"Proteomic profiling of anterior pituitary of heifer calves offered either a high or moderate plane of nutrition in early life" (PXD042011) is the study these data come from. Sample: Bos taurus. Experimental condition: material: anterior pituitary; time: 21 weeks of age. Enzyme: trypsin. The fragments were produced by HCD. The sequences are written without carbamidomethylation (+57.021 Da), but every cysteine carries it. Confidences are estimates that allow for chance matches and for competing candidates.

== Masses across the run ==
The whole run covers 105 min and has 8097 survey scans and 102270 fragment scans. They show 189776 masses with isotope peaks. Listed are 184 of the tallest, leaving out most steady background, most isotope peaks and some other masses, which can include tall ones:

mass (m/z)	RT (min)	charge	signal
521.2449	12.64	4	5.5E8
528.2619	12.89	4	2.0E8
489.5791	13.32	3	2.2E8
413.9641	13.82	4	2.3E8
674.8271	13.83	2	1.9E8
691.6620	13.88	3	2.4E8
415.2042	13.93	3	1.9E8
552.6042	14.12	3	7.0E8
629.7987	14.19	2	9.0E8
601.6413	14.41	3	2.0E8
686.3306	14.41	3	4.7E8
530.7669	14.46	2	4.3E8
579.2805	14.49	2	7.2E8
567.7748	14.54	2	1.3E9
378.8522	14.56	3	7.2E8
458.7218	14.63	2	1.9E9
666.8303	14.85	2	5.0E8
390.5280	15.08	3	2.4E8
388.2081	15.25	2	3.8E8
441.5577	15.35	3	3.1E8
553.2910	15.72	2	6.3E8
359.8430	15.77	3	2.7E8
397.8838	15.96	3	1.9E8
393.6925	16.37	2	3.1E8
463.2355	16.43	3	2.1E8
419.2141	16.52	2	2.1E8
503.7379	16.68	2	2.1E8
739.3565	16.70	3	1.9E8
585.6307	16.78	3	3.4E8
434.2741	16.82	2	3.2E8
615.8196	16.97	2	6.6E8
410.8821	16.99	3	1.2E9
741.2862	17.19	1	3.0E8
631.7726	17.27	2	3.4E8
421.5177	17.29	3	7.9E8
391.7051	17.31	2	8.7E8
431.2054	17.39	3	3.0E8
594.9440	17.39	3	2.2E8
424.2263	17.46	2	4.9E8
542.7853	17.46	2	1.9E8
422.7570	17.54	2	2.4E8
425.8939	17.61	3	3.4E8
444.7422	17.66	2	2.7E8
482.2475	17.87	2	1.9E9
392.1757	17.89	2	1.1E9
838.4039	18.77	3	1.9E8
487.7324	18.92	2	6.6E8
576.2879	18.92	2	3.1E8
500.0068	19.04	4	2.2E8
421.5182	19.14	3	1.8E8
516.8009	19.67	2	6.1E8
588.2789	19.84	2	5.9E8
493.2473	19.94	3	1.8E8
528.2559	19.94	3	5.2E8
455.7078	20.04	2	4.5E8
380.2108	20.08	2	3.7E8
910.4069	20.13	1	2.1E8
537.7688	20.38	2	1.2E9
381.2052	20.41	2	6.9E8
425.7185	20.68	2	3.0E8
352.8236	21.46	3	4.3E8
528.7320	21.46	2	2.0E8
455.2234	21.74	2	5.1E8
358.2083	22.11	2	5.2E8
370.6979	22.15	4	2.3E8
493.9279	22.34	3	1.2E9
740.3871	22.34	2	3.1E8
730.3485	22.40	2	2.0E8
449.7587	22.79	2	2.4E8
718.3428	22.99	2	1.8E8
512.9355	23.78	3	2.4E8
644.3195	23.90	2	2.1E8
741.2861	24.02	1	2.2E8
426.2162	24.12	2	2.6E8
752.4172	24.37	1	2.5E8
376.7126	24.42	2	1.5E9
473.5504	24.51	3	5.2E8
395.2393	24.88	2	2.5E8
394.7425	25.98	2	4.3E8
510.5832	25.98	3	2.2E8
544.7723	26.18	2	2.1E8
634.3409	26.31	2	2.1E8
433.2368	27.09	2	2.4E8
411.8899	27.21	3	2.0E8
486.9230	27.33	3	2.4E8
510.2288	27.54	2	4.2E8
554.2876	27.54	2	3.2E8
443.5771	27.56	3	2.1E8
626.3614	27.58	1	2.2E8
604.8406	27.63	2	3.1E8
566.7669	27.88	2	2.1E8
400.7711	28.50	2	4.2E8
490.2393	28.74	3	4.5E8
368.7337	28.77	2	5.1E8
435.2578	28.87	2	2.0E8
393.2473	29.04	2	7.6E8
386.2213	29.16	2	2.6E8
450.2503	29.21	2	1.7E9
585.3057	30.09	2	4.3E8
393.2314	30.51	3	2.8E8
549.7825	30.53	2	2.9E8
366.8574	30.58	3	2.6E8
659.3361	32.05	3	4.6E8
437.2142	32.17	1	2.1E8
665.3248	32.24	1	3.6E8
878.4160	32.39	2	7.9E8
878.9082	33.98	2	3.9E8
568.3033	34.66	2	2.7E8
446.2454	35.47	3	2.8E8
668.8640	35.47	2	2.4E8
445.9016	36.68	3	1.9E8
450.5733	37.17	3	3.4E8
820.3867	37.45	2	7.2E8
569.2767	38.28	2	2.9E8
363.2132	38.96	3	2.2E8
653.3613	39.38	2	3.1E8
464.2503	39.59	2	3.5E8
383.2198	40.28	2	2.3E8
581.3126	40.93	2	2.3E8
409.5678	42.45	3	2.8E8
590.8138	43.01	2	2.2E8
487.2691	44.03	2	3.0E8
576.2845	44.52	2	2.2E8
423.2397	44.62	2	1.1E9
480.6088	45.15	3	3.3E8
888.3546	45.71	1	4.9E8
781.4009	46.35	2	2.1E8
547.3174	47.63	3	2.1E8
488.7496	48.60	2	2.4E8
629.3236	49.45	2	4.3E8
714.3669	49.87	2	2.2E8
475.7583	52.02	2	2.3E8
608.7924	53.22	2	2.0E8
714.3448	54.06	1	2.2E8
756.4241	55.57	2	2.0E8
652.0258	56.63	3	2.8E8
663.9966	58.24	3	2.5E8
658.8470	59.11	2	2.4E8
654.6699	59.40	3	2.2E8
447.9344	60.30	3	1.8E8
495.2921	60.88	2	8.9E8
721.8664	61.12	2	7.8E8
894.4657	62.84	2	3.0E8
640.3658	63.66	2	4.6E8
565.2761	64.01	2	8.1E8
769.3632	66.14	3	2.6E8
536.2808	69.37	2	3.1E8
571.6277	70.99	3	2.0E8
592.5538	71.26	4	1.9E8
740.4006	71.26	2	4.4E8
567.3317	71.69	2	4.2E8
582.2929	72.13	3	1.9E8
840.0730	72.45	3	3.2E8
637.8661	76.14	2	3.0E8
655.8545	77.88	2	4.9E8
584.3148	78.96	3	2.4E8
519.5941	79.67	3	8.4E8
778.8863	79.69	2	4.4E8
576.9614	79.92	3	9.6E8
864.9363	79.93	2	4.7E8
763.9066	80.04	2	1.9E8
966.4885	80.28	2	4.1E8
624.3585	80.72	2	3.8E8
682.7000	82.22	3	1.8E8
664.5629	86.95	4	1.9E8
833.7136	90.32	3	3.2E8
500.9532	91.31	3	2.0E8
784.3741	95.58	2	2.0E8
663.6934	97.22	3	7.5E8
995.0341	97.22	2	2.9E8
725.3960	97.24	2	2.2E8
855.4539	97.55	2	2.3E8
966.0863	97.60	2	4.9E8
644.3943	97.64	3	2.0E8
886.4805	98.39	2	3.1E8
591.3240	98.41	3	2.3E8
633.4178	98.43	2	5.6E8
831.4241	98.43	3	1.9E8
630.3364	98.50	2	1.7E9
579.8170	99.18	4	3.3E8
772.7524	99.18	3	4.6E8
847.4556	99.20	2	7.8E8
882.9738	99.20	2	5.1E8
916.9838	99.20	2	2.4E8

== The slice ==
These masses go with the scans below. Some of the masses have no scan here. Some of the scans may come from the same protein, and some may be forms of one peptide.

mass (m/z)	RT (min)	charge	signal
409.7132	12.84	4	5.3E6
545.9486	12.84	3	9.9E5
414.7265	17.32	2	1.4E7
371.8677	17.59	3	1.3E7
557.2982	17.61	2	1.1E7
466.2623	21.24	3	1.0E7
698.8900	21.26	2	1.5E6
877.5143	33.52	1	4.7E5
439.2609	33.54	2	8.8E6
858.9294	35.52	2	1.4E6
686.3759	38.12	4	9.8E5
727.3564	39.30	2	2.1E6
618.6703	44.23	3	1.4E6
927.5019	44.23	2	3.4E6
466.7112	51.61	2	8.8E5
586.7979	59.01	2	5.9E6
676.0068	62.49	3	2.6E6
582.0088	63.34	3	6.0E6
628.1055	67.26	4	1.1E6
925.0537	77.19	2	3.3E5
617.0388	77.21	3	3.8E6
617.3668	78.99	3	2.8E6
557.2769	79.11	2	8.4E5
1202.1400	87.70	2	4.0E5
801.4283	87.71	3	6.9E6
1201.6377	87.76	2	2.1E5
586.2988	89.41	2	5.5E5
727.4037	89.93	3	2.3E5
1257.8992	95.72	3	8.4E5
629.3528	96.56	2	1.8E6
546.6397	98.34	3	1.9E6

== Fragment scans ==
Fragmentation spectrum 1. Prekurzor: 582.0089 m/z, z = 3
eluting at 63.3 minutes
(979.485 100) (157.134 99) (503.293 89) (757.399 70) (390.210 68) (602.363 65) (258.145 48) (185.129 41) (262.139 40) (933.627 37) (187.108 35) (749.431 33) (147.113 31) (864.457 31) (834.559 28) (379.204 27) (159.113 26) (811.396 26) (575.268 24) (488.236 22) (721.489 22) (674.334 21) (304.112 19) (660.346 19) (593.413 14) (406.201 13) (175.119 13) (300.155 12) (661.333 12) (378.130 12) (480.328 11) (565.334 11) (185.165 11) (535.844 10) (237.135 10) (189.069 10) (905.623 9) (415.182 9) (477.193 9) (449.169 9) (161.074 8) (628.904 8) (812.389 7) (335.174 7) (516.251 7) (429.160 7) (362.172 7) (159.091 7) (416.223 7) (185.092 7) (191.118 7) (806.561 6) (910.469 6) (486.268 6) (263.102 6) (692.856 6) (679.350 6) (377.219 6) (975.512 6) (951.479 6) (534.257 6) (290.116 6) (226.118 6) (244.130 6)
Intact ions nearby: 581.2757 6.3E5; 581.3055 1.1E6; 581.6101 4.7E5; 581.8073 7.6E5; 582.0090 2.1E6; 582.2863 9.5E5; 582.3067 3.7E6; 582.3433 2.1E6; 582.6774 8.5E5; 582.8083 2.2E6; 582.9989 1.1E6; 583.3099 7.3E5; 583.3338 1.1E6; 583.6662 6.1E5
Proposed peptide: no peptide assigned

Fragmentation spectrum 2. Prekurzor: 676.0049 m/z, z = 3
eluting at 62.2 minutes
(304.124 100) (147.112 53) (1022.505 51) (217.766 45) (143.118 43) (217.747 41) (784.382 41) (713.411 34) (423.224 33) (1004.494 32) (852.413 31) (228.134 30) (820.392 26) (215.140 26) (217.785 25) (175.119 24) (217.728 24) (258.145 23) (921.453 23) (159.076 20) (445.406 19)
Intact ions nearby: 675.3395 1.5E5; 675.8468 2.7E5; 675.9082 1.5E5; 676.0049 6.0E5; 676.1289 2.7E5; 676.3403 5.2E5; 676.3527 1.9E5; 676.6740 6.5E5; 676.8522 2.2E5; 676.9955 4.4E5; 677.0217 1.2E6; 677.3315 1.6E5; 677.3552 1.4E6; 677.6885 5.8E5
Proposed peptide: GRDVYTAGIATHFVDFEK
Probability correct: 0.90
Alternatives: -
Assignments: y(1) (147.112); y(2)-H2O (258.145); y(3) (423.224); y(6) (784.382); b(8) (820.392); y(7) (921.453); y(8)-H2O (1004.494); y(8) (1022.505)

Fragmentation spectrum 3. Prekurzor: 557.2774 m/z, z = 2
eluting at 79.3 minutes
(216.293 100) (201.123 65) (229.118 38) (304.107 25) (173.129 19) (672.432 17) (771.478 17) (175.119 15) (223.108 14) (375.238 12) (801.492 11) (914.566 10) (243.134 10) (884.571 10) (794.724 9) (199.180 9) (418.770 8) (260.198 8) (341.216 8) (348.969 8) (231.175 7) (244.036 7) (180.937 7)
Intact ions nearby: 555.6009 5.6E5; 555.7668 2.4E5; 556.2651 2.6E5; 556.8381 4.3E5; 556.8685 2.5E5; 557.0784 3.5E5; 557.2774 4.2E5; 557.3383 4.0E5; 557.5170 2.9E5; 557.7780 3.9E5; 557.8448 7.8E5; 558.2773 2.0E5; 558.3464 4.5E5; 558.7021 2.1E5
Proposed peptide: no confident match

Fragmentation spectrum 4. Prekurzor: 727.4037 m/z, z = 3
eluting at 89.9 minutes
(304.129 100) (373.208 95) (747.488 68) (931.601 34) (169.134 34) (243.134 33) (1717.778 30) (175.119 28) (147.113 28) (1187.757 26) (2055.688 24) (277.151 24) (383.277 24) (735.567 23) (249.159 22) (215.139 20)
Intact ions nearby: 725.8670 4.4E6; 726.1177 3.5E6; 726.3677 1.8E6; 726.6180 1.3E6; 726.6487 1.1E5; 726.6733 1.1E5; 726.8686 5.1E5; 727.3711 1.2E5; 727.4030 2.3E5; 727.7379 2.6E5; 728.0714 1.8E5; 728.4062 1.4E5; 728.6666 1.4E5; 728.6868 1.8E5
Proposed peptide: RILPPGLLAYLDSSDPVPEK
Probability correct: 0.90
Alternatives: -
Assignments: y(1) (147.113); y(3) (373.208); b(3) (383.277); b(7) (747.488); b(9) (931.601)

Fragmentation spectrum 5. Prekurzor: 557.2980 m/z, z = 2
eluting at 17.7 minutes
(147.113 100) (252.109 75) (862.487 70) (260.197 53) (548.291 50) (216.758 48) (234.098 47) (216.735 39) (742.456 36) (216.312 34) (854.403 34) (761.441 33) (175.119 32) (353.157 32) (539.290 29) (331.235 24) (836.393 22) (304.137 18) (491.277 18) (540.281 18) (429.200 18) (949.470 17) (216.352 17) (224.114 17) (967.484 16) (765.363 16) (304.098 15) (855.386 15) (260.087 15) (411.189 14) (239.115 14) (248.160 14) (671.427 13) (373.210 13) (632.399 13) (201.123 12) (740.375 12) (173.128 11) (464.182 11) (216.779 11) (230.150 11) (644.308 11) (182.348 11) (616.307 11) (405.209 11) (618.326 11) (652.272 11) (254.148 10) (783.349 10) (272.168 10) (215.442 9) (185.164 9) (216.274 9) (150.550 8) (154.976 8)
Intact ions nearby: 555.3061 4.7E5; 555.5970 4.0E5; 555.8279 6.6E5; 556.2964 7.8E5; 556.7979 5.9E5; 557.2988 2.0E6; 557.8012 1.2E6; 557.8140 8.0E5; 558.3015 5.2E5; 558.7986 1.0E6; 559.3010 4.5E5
Proposed peptide: GGHTETSLALK
Probability correct: 0.99
Alternatives: -
Assignments: y(1) (147.113); internal-SL-CO (173.128); internal-SL (201.123); a(3) (224.114); b(3)-H2O (234.098); internal-HT (239.115); b(3) (252.109); y(2) (260.197); y(3) (331.235); b(4) (353.157); internal-TSLA (373.210); y(9)-H2O++ (491.277); p-H2O++ (548.291); y(6) (632.399); b(7)-H2O (652.272); y(7) (761.441); b(9)-H2O (836.393); b(9) (854.403); y(8) (862.487); b(10)-H2O (949.470); b(10) (967.484)

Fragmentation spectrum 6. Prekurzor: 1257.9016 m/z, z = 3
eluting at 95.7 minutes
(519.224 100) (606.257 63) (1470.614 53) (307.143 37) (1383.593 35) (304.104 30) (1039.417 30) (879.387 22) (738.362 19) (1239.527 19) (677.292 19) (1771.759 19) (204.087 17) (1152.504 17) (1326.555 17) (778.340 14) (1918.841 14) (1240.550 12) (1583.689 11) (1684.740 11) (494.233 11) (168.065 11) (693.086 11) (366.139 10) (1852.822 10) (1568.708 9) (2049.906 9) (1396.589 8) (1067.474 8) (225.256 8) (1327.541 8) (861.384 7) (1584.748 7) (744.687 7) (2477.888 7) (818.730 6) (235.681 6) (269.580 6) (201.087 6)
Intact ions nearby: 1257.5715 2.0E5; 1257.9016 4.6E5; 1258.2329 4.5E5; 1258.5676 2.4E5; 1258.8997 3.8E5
Proposed peptide: EQHVLMAEEVDDATNGLFSTLSGSSICTTASPDCK as its M+1 isotope
Probability correct: 0.98
Alternatives: -
Assignments: internal-AE (201.087); y(2) (307.143); b(4) (494.233); y(4) (519.224); y(5) (606.257); y(6) (677.292); b(6) (738.362); y(7) (778.340); y(8)-H2O (861.384); y(8) (879.387); y(9) (1039.417); b(9) (1067.474); y(10) (1152.504); y(11) (1239.527); y(12) (1326.555); y(13) (1383.593); b(12) (1396.589); y(14) (1470.614); b(14) (1568.708); y(15) (1583.689); y(16) (1684.740); y(17) (1771.759); b(17) (1852.822); y(18) (1918.841)

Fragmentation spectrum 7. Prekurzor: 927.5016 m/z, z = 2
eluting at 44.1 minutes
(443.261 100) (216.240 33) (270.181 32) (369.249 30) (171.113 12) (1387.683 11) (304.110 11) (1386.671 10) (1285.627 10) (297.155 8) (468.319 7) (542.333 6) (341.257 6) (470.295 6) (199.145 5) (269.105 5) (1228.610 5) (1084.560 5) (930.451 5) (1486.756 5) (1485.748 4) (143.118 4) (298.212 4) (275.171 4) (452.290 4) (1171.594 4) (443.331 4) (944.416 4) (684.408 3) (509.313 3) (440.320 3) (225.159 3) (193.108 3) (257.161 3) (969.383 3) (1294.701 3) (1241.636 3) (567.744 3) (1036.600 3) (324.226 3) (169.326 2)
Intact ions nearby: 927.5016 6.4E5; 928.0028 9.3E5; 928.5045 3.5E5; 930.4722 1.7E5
Proposed peptide: AVVVVTGGSGVEDAAVPAQK
Probability correct: 0.99
Alternatives: -
Assignments: a(2) (143.118); b(2) (171.113); internal-VV (199.145); y(2)-H2O (257.161); b(3) (270.181); y(2) (275.171); internal-PAQ (297.155); internal-VVV (298.212); a(4) (341.257); b(4) (369.249); a(5) (440.320); y(4) (443.261); b(5) (468.319); y(5) (542.333); y(7) (684.408); y(11) (1084.560); y(12) (1171.594); y(13) (1228.610); b(14) (1241.636); y(14) (1285.627); y(15) (1386.671); y(15) isotope (1387.683); y(16) (1485.748); y(16) isotope (1486.756)

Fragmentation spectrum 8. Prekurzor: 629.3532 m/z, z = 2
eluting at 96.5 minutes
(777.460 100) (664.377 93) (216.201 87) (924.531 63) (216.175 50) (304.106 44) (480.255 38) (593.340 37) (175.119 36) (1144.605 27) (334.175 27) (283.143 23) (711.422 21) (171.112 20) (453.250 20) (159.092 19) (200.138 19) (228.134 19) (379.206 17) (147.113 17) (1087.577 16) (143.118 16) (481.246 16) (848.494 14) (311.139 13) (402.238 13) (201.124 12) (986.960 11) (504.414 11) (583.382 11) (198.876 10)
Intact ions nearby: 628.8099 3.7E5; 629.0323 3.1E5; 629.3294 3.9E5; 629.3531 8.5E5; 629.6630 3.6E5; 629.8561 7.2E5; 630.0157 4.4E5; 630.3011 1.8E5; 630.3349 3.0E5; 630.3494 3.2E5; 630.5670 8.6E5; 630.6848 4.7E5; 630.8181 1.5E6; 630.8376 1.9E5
Proposed peptide: LGYFLALTGFR
Probability correct: 0.99
Alternatives: -
Assignments: a(2) (143.118); b(2) (171.112); y(1) (175.119); internal-YF-CO (283.143); internal-YF (311.139); b(3) (334.175); y(3) (379.206); a(4) (453.250); y(4) (480.255); b(4) (481.246); y(5) (593.340); y(6) (664.377); y(7) (777.460); y(8) (924.531); y(10) (1144.605)

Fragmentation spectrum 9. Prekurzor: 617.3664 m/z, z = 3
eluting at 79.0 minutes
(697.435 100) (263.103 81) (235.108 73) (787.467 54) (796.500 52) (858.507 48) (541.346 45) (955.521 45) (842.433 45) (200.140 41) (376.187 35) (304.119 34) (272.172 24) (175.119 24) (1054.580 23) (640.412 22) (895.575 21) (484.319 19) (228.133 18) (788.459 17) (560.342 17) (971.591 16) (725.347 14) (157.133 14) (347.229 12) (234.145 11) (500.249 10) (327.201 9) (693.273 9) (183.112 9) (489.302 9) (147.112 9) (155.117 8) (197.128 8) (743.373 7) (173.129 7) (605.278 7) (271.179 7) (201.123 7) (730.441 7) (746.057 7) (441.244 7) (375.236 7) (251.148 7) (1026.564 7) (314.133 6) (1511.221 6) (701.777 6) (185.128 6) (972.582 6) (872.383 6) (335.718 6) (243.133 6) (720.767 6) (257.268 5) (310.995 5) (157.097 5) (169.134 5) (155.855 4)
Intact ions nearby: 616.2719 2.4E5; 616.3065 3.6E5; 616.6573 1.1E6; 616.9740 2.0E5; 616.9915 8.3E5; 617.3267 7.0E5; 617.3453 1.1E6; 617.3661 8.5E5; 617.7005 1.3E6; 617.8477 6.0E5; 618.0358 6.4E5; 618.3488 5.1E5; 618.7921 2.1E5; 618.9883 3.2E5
Proposed peptide: LRDN[+0.9840]GVSVLVVGVGPVLR
Probability correct: 0.90
Alternatives: -
Assignments: y(1) (175.119); y(5)++ (271.179); y(4) (484.319); b(4) (500.249); y(5) (541.346); y(6) (640.412); y(7) (697.435); b(7)-H2O (725.347); b(7) (743.373); y(8) (796.500); b(8) (842.433); y(9) (895.575); b(9) (955.521); b(10) (1054.580)

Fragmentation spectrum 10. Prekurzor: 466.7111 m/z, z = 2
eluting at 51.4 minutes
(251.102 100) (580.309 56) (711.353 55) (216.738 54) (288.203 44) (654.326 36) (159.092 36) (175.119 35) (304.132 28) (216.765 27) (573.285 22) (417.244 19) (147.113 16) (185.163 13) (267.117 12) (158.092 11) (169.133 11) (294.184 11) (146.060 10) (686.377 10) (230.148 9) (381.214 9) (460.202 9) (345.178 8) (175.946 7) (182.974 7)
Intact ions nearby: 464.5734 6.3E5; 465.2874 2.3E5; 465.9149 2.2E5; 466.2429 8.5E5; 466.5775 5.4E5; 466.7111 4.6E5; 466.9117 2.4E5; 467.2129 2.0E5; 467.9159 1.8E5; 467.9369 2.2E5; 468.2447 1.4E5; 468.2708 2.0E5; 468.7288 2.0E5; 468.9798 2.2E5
Proposed peptide: DYWSSFK
Probability correct: 0.60
Alternatives: -
Assignments: y(1) (147.113); imm. W (159.092); a(2) (251.102); y(2) (294.184); y(3) (381.214); y(5) (654.326)
Another precursor seems to contribute: TKDDIIMYEIR, charge 3, m/z 466.24; its peaks: y(1) (175.119); b(2) (230.148); y(2) (288.203); b(3) (345.178); y(3) (417.244); b(4) (460.202); b(5) (573.285); y(4) (580.309); b(6) (686.377); y(5) (711.353)

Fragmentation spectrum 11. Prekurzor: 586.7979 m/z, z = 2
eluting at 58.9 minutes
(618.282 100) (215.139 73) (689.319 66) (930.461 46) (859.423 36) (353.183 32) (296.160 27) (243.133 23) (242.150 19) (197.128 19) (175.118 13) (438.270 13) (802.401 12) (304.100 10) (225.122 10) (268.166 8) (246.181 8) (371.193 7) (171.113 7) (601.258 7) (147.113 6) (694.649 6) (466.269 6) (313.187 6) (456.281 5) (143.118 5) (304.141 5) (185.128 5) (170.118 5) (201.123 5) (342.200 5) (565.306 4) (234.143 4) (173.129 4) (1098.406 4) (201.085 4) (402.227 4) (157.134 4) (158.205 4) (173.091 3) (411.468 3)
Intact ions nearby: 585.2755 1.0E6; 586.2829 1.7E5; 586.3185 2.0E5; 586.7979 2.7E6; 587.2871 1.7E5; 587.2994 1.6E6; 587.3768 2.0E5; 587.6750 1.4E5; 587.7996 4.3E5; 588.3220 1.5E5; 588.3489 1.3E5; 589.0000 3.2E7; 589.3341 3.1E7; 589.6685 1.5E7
Proposed peptide: ELAGLAPCWR
Probability correct: 0.99
Alternatives: -
Assignments: internal-GL-CO (143.118); internal-LA-CO (157.134); internal-GL (171.113); y(1) (175.118); internal-LA (185.128); a(2) (215.139); b(2)-H2O (225.122); internal-LAG (242.150); b(2) (243.133); b(3)-H2O (296.160); internal-AGLA (313.187); b(4)-H2O (353.183); b(4) (371.193); b(5)-H2O (466.269); y(4)-NH3 (601.258); y(4) (618.282); y(5) (689.319); y(6) (802.401); y(7) (859.423); y(8) (930.461)

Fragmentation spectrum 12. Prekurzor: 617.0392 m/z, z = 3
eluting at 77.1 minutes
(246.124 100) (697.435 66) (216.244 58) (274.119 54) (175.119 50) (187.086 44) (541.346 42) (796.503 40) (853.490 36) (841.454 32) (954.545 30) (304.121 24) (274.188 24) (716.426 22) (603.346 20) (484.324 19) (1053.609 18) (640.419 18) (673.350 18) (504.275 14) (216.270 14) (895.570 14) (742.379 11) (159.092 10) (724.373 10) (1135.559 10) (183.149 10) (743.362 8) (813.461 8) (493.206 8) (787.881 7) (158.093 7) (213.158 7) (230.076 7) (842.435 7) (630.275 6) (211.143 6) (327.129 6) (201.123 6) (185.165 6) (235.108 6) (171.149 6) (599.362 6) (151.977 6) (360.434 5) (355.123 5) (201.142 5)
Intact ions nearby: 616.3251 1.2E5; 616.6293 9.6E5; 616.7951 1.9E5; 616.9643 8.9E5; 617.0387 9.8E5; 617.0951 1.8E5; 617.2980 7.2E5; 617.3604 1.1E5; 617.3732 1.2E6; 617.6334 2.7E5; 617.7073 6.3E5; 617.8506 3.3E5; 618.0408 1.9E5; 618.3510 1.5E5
Compared with scan 9, the neutral mass is about 0.98 Da lighter. Shared peaks include scan 9's y(1), y(4), y(5), y(6), y(7), y(8) and y(9). Shifted by that mass: scan 9's b(7) to 742.379, b(8) to 841.454, b(9) to 954.545, b(10) to 1053.609.
Proposed peptide: LRDNGVSVLVVGVGPVLR
Probability correct: 0.99
Alternatives: -
Assignments: y(1)-NH3 (158.093); y(1) (175.119); y(4) (484.324); y(5) (541.346); y(6) (640.419); y(7) (697.435); b(7)-H2O (724.373); b(7) (742.379); y(8) (796.503); a(8) (813.461); b(8) (841.454); y(9) (895.570); b(9) (954.545); b(10) (1053.609)

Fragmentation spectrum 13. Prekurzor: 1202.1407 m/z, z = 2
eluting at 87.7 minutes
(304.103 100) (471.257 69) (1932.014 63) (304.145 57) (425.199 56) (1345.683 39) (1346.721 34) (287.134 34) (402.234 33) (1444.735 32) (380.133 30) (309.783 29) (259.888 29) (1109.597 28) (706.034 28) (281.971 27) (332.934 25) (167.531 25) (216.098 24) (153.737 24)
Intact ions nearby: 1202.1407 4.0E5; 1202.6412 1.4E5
Proposed peptide: ALSQAPYLGGVGSAGTALLHIYDK as its M+1 isotope
Probability correct: 0.60
Alternatives: -
Assignments: internal-GSA (216.098); internal-SQA (287.134); y(3) (425.199); b(5) (471.257); y(22)++ (1109.597); y(19) (1932.014)

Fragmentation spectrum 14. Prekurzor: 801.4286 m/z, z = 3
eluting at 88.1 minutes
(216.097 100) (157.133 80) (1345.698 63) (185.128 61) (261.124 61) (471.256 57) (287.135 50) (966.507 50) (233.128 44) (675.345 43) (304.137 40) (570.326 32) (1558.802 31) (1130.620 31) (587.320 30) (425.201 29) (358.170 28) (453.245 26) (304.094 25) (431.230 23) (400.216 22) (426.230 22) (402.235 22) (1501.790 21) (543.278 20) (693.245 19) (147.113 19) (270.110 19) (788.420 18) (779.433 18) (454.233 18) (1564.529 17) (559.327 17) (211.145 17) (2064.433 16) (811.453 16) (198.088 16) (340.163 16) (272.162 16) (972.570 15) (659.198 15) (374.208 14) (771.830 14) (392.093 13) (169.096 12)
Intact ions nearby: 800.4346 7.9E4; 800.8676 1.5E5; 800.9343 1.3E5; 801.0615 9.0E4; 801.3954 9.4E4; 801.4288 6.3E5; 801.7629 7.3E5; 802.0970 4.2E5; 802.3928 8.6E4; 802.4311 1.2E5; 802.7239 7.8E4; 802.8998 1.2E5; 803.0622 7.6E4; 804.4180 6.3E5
Proposed peptide: ALSQAPYLGGVGSAGTALLHIYDK
Probability correct: 0.99
Alternatives: -
Assignments: y(1) (147.113); a(2) (157.133); internal-AP (169.096); b(2) (185.128); internal-SQ-H2O (198.088); internal-SQ (216.097); internal-PY-CO (233.128); internal-PY (261.124); b(3) (272.162); internal-SQA (287.135); internal-PYL (374.208); b(4) (400.216); y(3) (425.201); internal-PYLG (431.230); b(5)-H2O (453.245); b(5)-NH3 (454.233); b(5) (471.256); internal-PYLGGV (587.320); y(5) (675.345); y(6) (788.420); y(19)++ (966.507); y(8) (972.570); y(10) (1130.620); y(13) (1345.698); b(17) (1501.790); y(16) (1558.802)

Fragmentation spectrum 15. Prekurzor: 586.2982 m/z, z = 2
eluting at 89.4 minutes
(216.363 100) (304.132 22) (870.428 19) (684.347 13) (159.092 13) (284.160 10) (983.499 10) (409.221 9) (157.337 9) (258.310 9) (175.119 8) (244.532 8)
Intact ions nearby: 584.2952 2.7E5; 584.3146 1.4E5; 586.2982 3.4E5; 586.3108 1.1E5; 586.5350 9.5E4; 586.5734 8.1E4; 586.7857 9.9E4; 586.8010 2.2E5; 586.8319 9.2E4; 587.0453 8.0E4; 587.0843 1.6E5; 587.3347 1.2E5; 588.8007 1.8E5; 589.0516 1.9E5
Proposed peptide: STIWQFFSR
Probability correct: 0.99
Alternatives: -
Assignments: imm. W (159.092); y(1) (175.119); b(3)-H2O (284.160); y(3) (409.221); y(5) (684.347); y(6) (870.428)

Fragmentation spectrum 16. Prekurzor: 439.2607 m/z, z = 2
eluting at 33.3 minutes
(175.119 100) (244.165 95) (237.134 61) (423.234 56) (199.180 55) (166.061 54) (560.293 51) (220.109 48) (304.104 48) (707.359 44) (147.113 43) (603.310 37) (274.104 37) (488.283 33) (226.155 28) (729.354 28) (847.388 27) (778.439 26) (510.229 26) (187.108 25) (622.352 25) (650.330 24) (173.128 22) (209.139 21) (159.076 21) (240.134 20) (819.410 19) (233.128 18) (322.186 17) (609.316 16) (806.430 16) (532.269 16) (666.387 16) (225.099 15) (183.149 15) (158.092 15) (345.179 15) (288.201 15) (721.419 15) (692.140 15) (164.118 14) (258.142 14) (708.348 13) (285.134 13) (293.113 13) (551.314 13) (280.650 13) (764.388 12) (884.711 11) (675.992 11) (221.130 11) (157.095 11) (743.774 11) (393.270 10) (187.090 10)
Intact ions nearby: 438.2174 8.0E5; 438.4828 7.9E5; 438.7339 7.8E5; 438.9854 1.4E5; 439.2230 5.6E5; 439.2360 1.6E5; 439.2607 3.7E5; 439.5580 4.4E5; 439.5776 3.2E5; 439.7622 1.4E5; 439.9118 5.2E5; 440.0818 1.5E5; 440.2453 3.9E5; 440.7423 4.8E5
Proposed peptide: VGVALYGAK
Probability correct: 0.90
Alternatives: -
Assignments: y(1) (147.113); b(2) (157.095); y(3)-NH3 (258.142); y(5) (551.314); y(6) (622.352); y(7) (721.419); y(8) (778.439)
Another precursor seems to contribute: VHSADVFHTFR, charge 3, m/z 439.22; its peaks: y(1) (175.119); b(2) (237.134); y(2) (322.186); y(3) (423.234); b(5) (510.229); y(4) (560.293); y(5) (707.359)

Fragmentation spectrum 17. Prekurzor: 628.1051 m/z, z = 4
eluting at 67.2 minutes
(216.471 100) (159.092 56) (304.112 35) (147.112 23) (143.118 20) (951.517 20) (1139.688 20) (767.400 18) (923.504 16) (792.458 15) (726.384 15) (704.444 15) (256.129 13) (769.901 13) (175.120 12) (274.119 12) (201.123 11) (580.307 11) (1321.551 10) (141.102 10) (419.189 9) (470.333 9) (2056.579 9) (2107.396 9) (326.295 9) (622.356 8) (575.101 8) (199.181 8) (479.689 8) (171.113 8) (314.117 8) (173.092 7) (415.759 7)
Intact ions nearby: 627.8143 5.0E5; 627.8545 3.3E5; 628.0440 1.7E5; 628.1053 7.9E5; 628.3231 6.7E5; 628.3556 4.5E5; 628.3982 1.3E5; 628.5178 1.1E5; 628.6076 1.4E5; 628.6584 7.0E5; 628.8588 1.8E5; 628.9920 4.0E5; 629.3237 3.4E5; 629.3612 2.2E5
Proposed peptide: TSSIHQLIAPASYPPIQPHPLIK as its M+1 isotope
Probability correct: 0.90
Alternatives: -
Assignments: y(1) (147.112); y(4) (470.333); y(6) (704.444); b(7) (767.400); b(9) (951.517); y(10) (1139.688)

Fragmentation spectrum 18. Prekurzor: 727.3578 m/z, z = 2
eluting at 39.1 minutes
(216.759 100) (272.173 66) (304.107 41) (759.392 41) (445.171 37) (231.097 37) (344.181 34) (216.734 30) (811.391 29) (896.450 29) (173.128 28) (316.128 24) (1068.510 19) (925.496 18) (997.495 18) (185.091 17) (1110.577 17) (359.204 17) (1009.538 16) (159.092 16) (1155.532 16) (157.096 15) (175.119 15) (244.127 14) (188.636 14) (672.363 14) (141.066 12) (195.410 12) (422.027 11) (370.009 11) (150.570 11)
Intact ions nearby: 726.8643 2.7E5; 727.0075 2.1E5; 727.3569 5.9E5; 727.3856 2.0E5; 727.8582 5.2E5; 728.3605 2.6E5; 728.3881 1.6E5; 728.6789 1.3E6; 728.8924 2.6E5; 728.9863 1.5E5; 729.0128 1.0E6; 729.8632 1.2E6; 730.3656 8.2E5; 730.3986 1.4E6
Proposed peptide: WEELHSLASEPR
Probability correct: 0.99
Alternatives: -
Assignments: imm. W (159.092); y(1) (175.119); y(2) (272.173); b(2) (316.128); b(3) (445.171); y(6) (672.363); y(7) (759.392); y(8) (896.450); y(9) (1009.538)

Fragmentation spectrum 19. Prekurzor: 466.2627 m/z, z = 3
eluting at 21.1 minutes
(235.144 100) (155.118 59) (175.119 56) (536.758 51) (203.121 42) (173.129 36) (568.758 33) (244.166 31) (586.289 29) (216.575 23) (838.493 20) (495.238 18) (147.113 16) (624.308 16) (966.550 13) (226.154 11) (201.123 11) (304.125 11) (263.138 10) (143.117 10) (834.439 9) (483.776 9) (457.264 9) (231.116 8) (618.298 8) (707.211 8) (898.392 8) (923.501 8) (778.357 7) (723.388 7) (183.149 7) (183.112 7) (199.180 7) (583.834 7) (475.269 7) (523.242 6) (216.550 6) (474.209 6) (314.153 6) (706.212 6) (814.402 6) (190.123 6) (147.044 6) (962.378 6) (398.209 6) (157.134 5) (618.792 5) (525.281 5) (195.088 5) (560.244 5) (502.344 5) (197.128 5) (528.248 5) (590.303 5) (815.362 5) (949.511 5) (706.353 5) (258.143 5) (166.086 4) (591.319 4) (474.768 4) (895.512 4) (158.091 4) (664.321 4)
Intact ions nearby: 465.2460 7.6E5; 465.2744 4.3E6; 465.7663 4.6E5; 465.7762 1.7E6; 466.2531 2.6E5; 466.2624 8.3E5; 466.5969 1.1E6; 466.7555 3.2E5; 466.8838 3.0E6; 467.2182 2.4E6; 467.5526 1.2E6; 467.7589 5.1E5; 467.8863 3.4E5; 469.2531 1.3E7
Proposed peptide: VMTVQGGARPGVPK
Probability correct: 0.90
Alternatives: -
Assignments: y(1) (147.113); a(2) (203.121); y(2)-H2O (226.154); b(2) (231.116); y(2) (244.166); b(3)-H2O (314.153); y(10)-NH3++ (475.269); y(10)++ (483.776); y(12)++ (583.834); y(9) (838.493); y(10)-NH3 (949.511); y(10) (966.550)

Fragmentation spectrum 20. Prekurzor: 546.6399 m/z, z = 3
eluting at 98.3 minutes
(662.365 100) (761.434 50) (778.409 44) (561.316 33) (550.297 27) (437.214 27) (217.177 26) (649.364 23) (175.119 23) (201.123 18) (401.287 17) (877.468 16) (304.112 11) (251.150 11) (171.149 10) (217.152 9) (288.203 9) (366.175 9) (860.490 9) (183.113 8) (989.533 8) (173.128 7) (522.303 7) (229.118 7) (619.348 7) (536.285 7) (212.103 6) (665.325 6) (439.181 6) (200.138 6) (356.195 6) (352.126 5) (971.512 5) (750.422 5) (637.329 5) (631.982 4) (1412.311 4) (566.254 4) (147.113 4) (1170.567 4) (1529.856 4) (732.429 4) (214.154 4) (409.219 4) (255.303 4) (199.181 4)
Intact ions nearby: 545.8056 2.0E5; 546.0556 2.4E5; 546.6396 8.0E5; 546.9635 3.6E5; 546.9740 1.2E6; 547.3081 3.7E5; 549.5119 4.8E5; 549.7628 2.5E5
Proposed peptide: LHDAIVEVVTCLLR
Probability correct: 0.99
Alternatives: -
Assignments: internal-VT-CO (173.128); y(1) (175.119); internal-VT-H2O (183.113); internal-VT (201.123); internal-VE (229.118); b(2) (251.150); y(2) (288.203); b(3) (366.175); y(3) (401.287); a(4) (409.219); b(4) (437.214); a(5) (522.303); b(5) (550.297); y(4) (561.316); b(6) (649.364); y(5) (662.365); y(6) (761.434); b(7) (778.409); b(8) (877.468); y(8) (989.533)

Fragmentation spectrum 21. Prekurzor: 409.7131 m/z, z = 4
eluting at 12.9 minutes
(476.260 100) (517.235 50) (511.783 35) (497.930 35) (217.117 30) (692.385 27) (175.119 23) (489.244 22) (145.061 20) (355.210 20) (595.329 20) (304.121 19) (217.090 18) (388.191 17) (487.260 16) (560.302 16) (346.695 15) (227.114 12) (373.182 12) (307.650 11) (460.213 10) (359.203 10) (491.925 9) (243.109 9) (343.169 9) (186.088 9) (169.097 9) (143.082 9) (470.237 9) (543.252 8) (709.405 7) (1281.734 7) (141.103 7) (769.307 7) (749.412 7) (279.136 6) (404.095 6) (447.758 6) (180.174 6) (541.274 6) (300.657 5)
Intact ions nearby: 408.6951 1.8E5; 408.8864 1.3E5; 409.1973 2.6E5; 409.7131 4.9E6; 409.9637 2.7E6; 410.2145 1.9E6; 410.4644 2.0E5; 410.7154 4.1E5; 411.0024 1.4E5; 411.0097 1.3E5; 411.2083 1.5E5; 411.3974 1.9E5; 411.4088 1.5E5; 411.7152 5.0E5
Proposed peptide: GSSREPAGGQPPRPSR
Probability correct: 0.99
Alternatives: -
Assignments: internal-PA-CO (141.103); b(2) (145.061); internal-PA (169.097); y(1) (175.119); b(4)-NH3++ (186.088); internal-GGQ (243.109); b(6)++ (307.650); b(7)++ (343.169); y(6)-NH3++ (346.695); y(6)++ (355.210); y(3) (359.203); internal-SRE (373.182); b(4) (388.191); y(8)++ (447.758); internal-SSRE (460.213); internal-SREP (470.237); y(9)++ (476.260); a(5) (489.244); y(14)+++ (497.930); y(10)++ (511.783); b(5) (517.235); y(11)++ (560.302); y(5)-NH3 (595.329); y(6)-NH3 (692.385); y(6) (709.405)

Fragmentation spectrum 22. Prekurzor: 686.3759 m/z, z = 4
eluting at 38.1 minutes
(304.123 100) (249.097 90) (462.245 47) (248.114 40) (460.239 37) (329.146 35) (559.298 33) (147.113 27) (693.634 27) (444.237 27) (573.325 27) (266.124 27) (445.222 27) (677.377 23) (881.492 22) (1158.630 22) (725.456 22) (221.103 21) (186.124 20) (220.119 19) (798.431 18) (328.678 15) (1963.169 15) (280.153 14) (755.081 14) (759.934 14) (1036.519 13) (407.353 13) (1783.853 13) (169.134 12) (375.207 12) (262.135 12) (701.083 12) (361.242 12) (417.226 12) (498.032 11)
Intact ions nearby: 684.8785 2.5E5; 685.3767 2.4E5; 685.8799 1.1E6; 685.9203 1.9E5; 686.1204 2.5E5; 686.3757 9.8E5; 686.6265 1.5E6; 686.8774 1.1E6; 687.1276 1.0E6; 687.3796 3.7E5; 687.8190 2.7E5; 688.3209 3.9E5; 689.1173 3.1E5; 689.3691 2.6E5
Proposed peptide: QHPVPPPTQNQNQVRPAGAPGPLTLK
Probability correct: 0.90
Alternatives: -
Assignments: y(1) (147.113); b(2)-H2O (248.114); b(2)-NH3 (249.097); b(2) (266.124); b(5)++ (280.153); b(6)++ (328.678); y(3) (361.242); b(4)-H2O (444.237); b(4)-NH3 (445.222); b(4) (462.245); b(5) (559.298); y(7) (725.456); y(15)++ (759.934)

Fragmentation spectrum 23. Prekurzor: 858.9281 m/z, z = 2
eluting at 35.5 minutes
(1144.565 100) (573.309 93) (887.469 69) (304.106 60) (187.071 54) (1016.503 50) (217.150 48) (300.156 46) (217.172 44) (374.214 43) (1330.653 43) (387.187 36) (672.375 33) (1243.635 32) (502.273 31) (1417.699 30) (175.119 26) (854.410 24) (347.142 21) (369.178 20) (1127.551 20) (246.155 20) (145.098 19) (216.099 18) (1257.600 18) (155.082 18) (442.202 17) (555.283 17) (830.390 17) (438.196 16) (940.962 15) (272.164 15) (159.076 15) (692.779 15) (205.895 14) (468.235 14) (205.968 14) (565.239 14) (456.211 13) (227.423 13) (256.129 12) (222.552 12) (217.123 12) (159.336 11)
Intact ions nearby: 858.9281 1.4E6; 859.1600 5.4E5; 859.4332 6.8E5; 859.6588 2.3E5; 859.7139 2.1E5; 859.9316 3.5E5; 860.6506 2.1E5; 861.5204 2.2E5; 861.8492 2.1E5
Proposed peptide: DALSSVQESQVAQQAR
Probability correct: 0.99
Alternatives: -
Assignments: a(2) (159.076); y(1) (175.119); b(2) (187.071); internal-SQ (216.099); y(2) (246.155); a(3) (272.164); b(3) (300.156); b(4)-H2O (369.178); y(3) (374.214); b(4) (387.187); b(5)-H2O (456.211); y(4) (502.273); b(6)-H2O (555.283); y(5) (573.309); y(6) (672.375); b(8) (830.390); y(8) (887.469); y(9) (1016.503); y(10)-NH3 (1127.551); y(11) (1243.635); y(12) (1330.653); y(13) (1417.699)

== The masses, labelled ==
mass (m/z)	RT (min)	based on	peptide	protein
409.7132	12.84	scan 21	GSSREPAGGQPPRPSR	VWA2
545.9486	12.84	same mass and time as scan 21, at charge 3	GSSREPAGGQPPRPSR	VWA2
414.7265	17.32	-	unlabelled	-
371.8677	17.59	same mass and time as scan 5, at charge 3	GGHTETSLALK	VWA2
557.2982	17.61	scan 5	GGHTETSLALK	VWA2
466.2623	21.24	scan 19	VMTVQGGARPGVPK	VWA2
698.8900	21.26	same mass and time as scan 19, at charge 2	VMTVQGGARPGVPK	VWA2
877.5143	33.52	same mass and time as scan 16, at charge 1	VGVALYGAK	VWA2
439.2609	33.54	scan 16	VGVALYGAK	VWA2
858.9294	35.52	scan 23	DALSSVQESQVAQQAR	APOC3
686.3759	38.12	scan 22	QHPVPPPTQNQNQVRPAGAPGPLTLK	ZYX
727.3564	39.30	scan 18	WEELHSLASEPR	VWA2
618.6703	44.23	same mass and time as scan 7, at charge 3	AVVVVTGGSGVEDAAVPAQK	VWA2
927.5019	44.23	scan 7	AVVVVTGGSGVEDAAVPAQK	VWA2
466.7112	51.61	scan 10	DYWSSFK (uncertain)	APOC3, if the peptide is right
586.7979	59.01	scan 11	ELAGLAPCWR	VWA2
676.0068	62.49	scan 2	GRDVYTAGIATHFVDFEK	HIBCH
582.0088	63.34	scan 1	unlabelled	-
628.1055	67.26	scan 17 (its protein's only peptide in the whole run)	TSSIHQLIAPASYPPIQPHPLIK as its M+1 isotope	PHC3 (rests on one peptide)
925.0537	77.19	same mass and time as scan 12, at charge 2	LRDNGVSVLVVGVGPVLR	VWA2
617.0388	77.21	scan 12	LRDNGVSVLVVGVGPVLR	VWA2
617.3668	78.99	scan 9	LRDN[+0.9840]GVSVLVVGVGPVLR	VWA2
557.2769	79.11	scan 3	unlabelled	-
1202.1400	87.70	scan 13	ALSQAPYLGGVGSAGTALLHIYDK as its M+1 isotope (uncertain)	VWA2, if the peptide is right
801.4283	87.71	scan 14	ALSQAPYLGGVGSAGTALLHIYDK	VWA2
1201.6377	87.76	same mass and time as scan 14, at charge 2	ALSQAPYLGGVGSAGTALLHIYDK	VWA2
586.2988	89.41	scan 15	STIWQFFSR	MAPK8IP3
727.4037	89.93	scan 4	RILPPGLLAYLDSSDPVPEK	DNAJC13
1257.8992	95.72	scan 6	EQHVLMAEEVDDATNGLFSTLSGSSICTTASPDCK as its M+1 isotope	VWA2
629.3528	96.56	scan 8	LGYFLALTGFR	HIBCH
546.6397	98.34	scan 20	LHDAIVEVVTCLLR	DNM1L

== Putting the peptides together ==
- Scans 2 and 8: 2 peptides of 3-hydroxyisobutyryl-CoA hydrolase, mitochondrial (HIBCH, Q2HJ73). These scans cover residues 191-201 and 204-221 of its 386 residues.
- Scans 5, 6, 7, 9, 11, 12, 14, 16, 18, 19 and 21: 10 peptides of von Willebrand factor A domain-containing protein 2 (VWA2, A0A3Q1N9F2). These scans cover residues 170-180, 235-281, 297-306, 427-435, 642-717 and 806-821 of its 833 residues. Scan 13 may belong here too.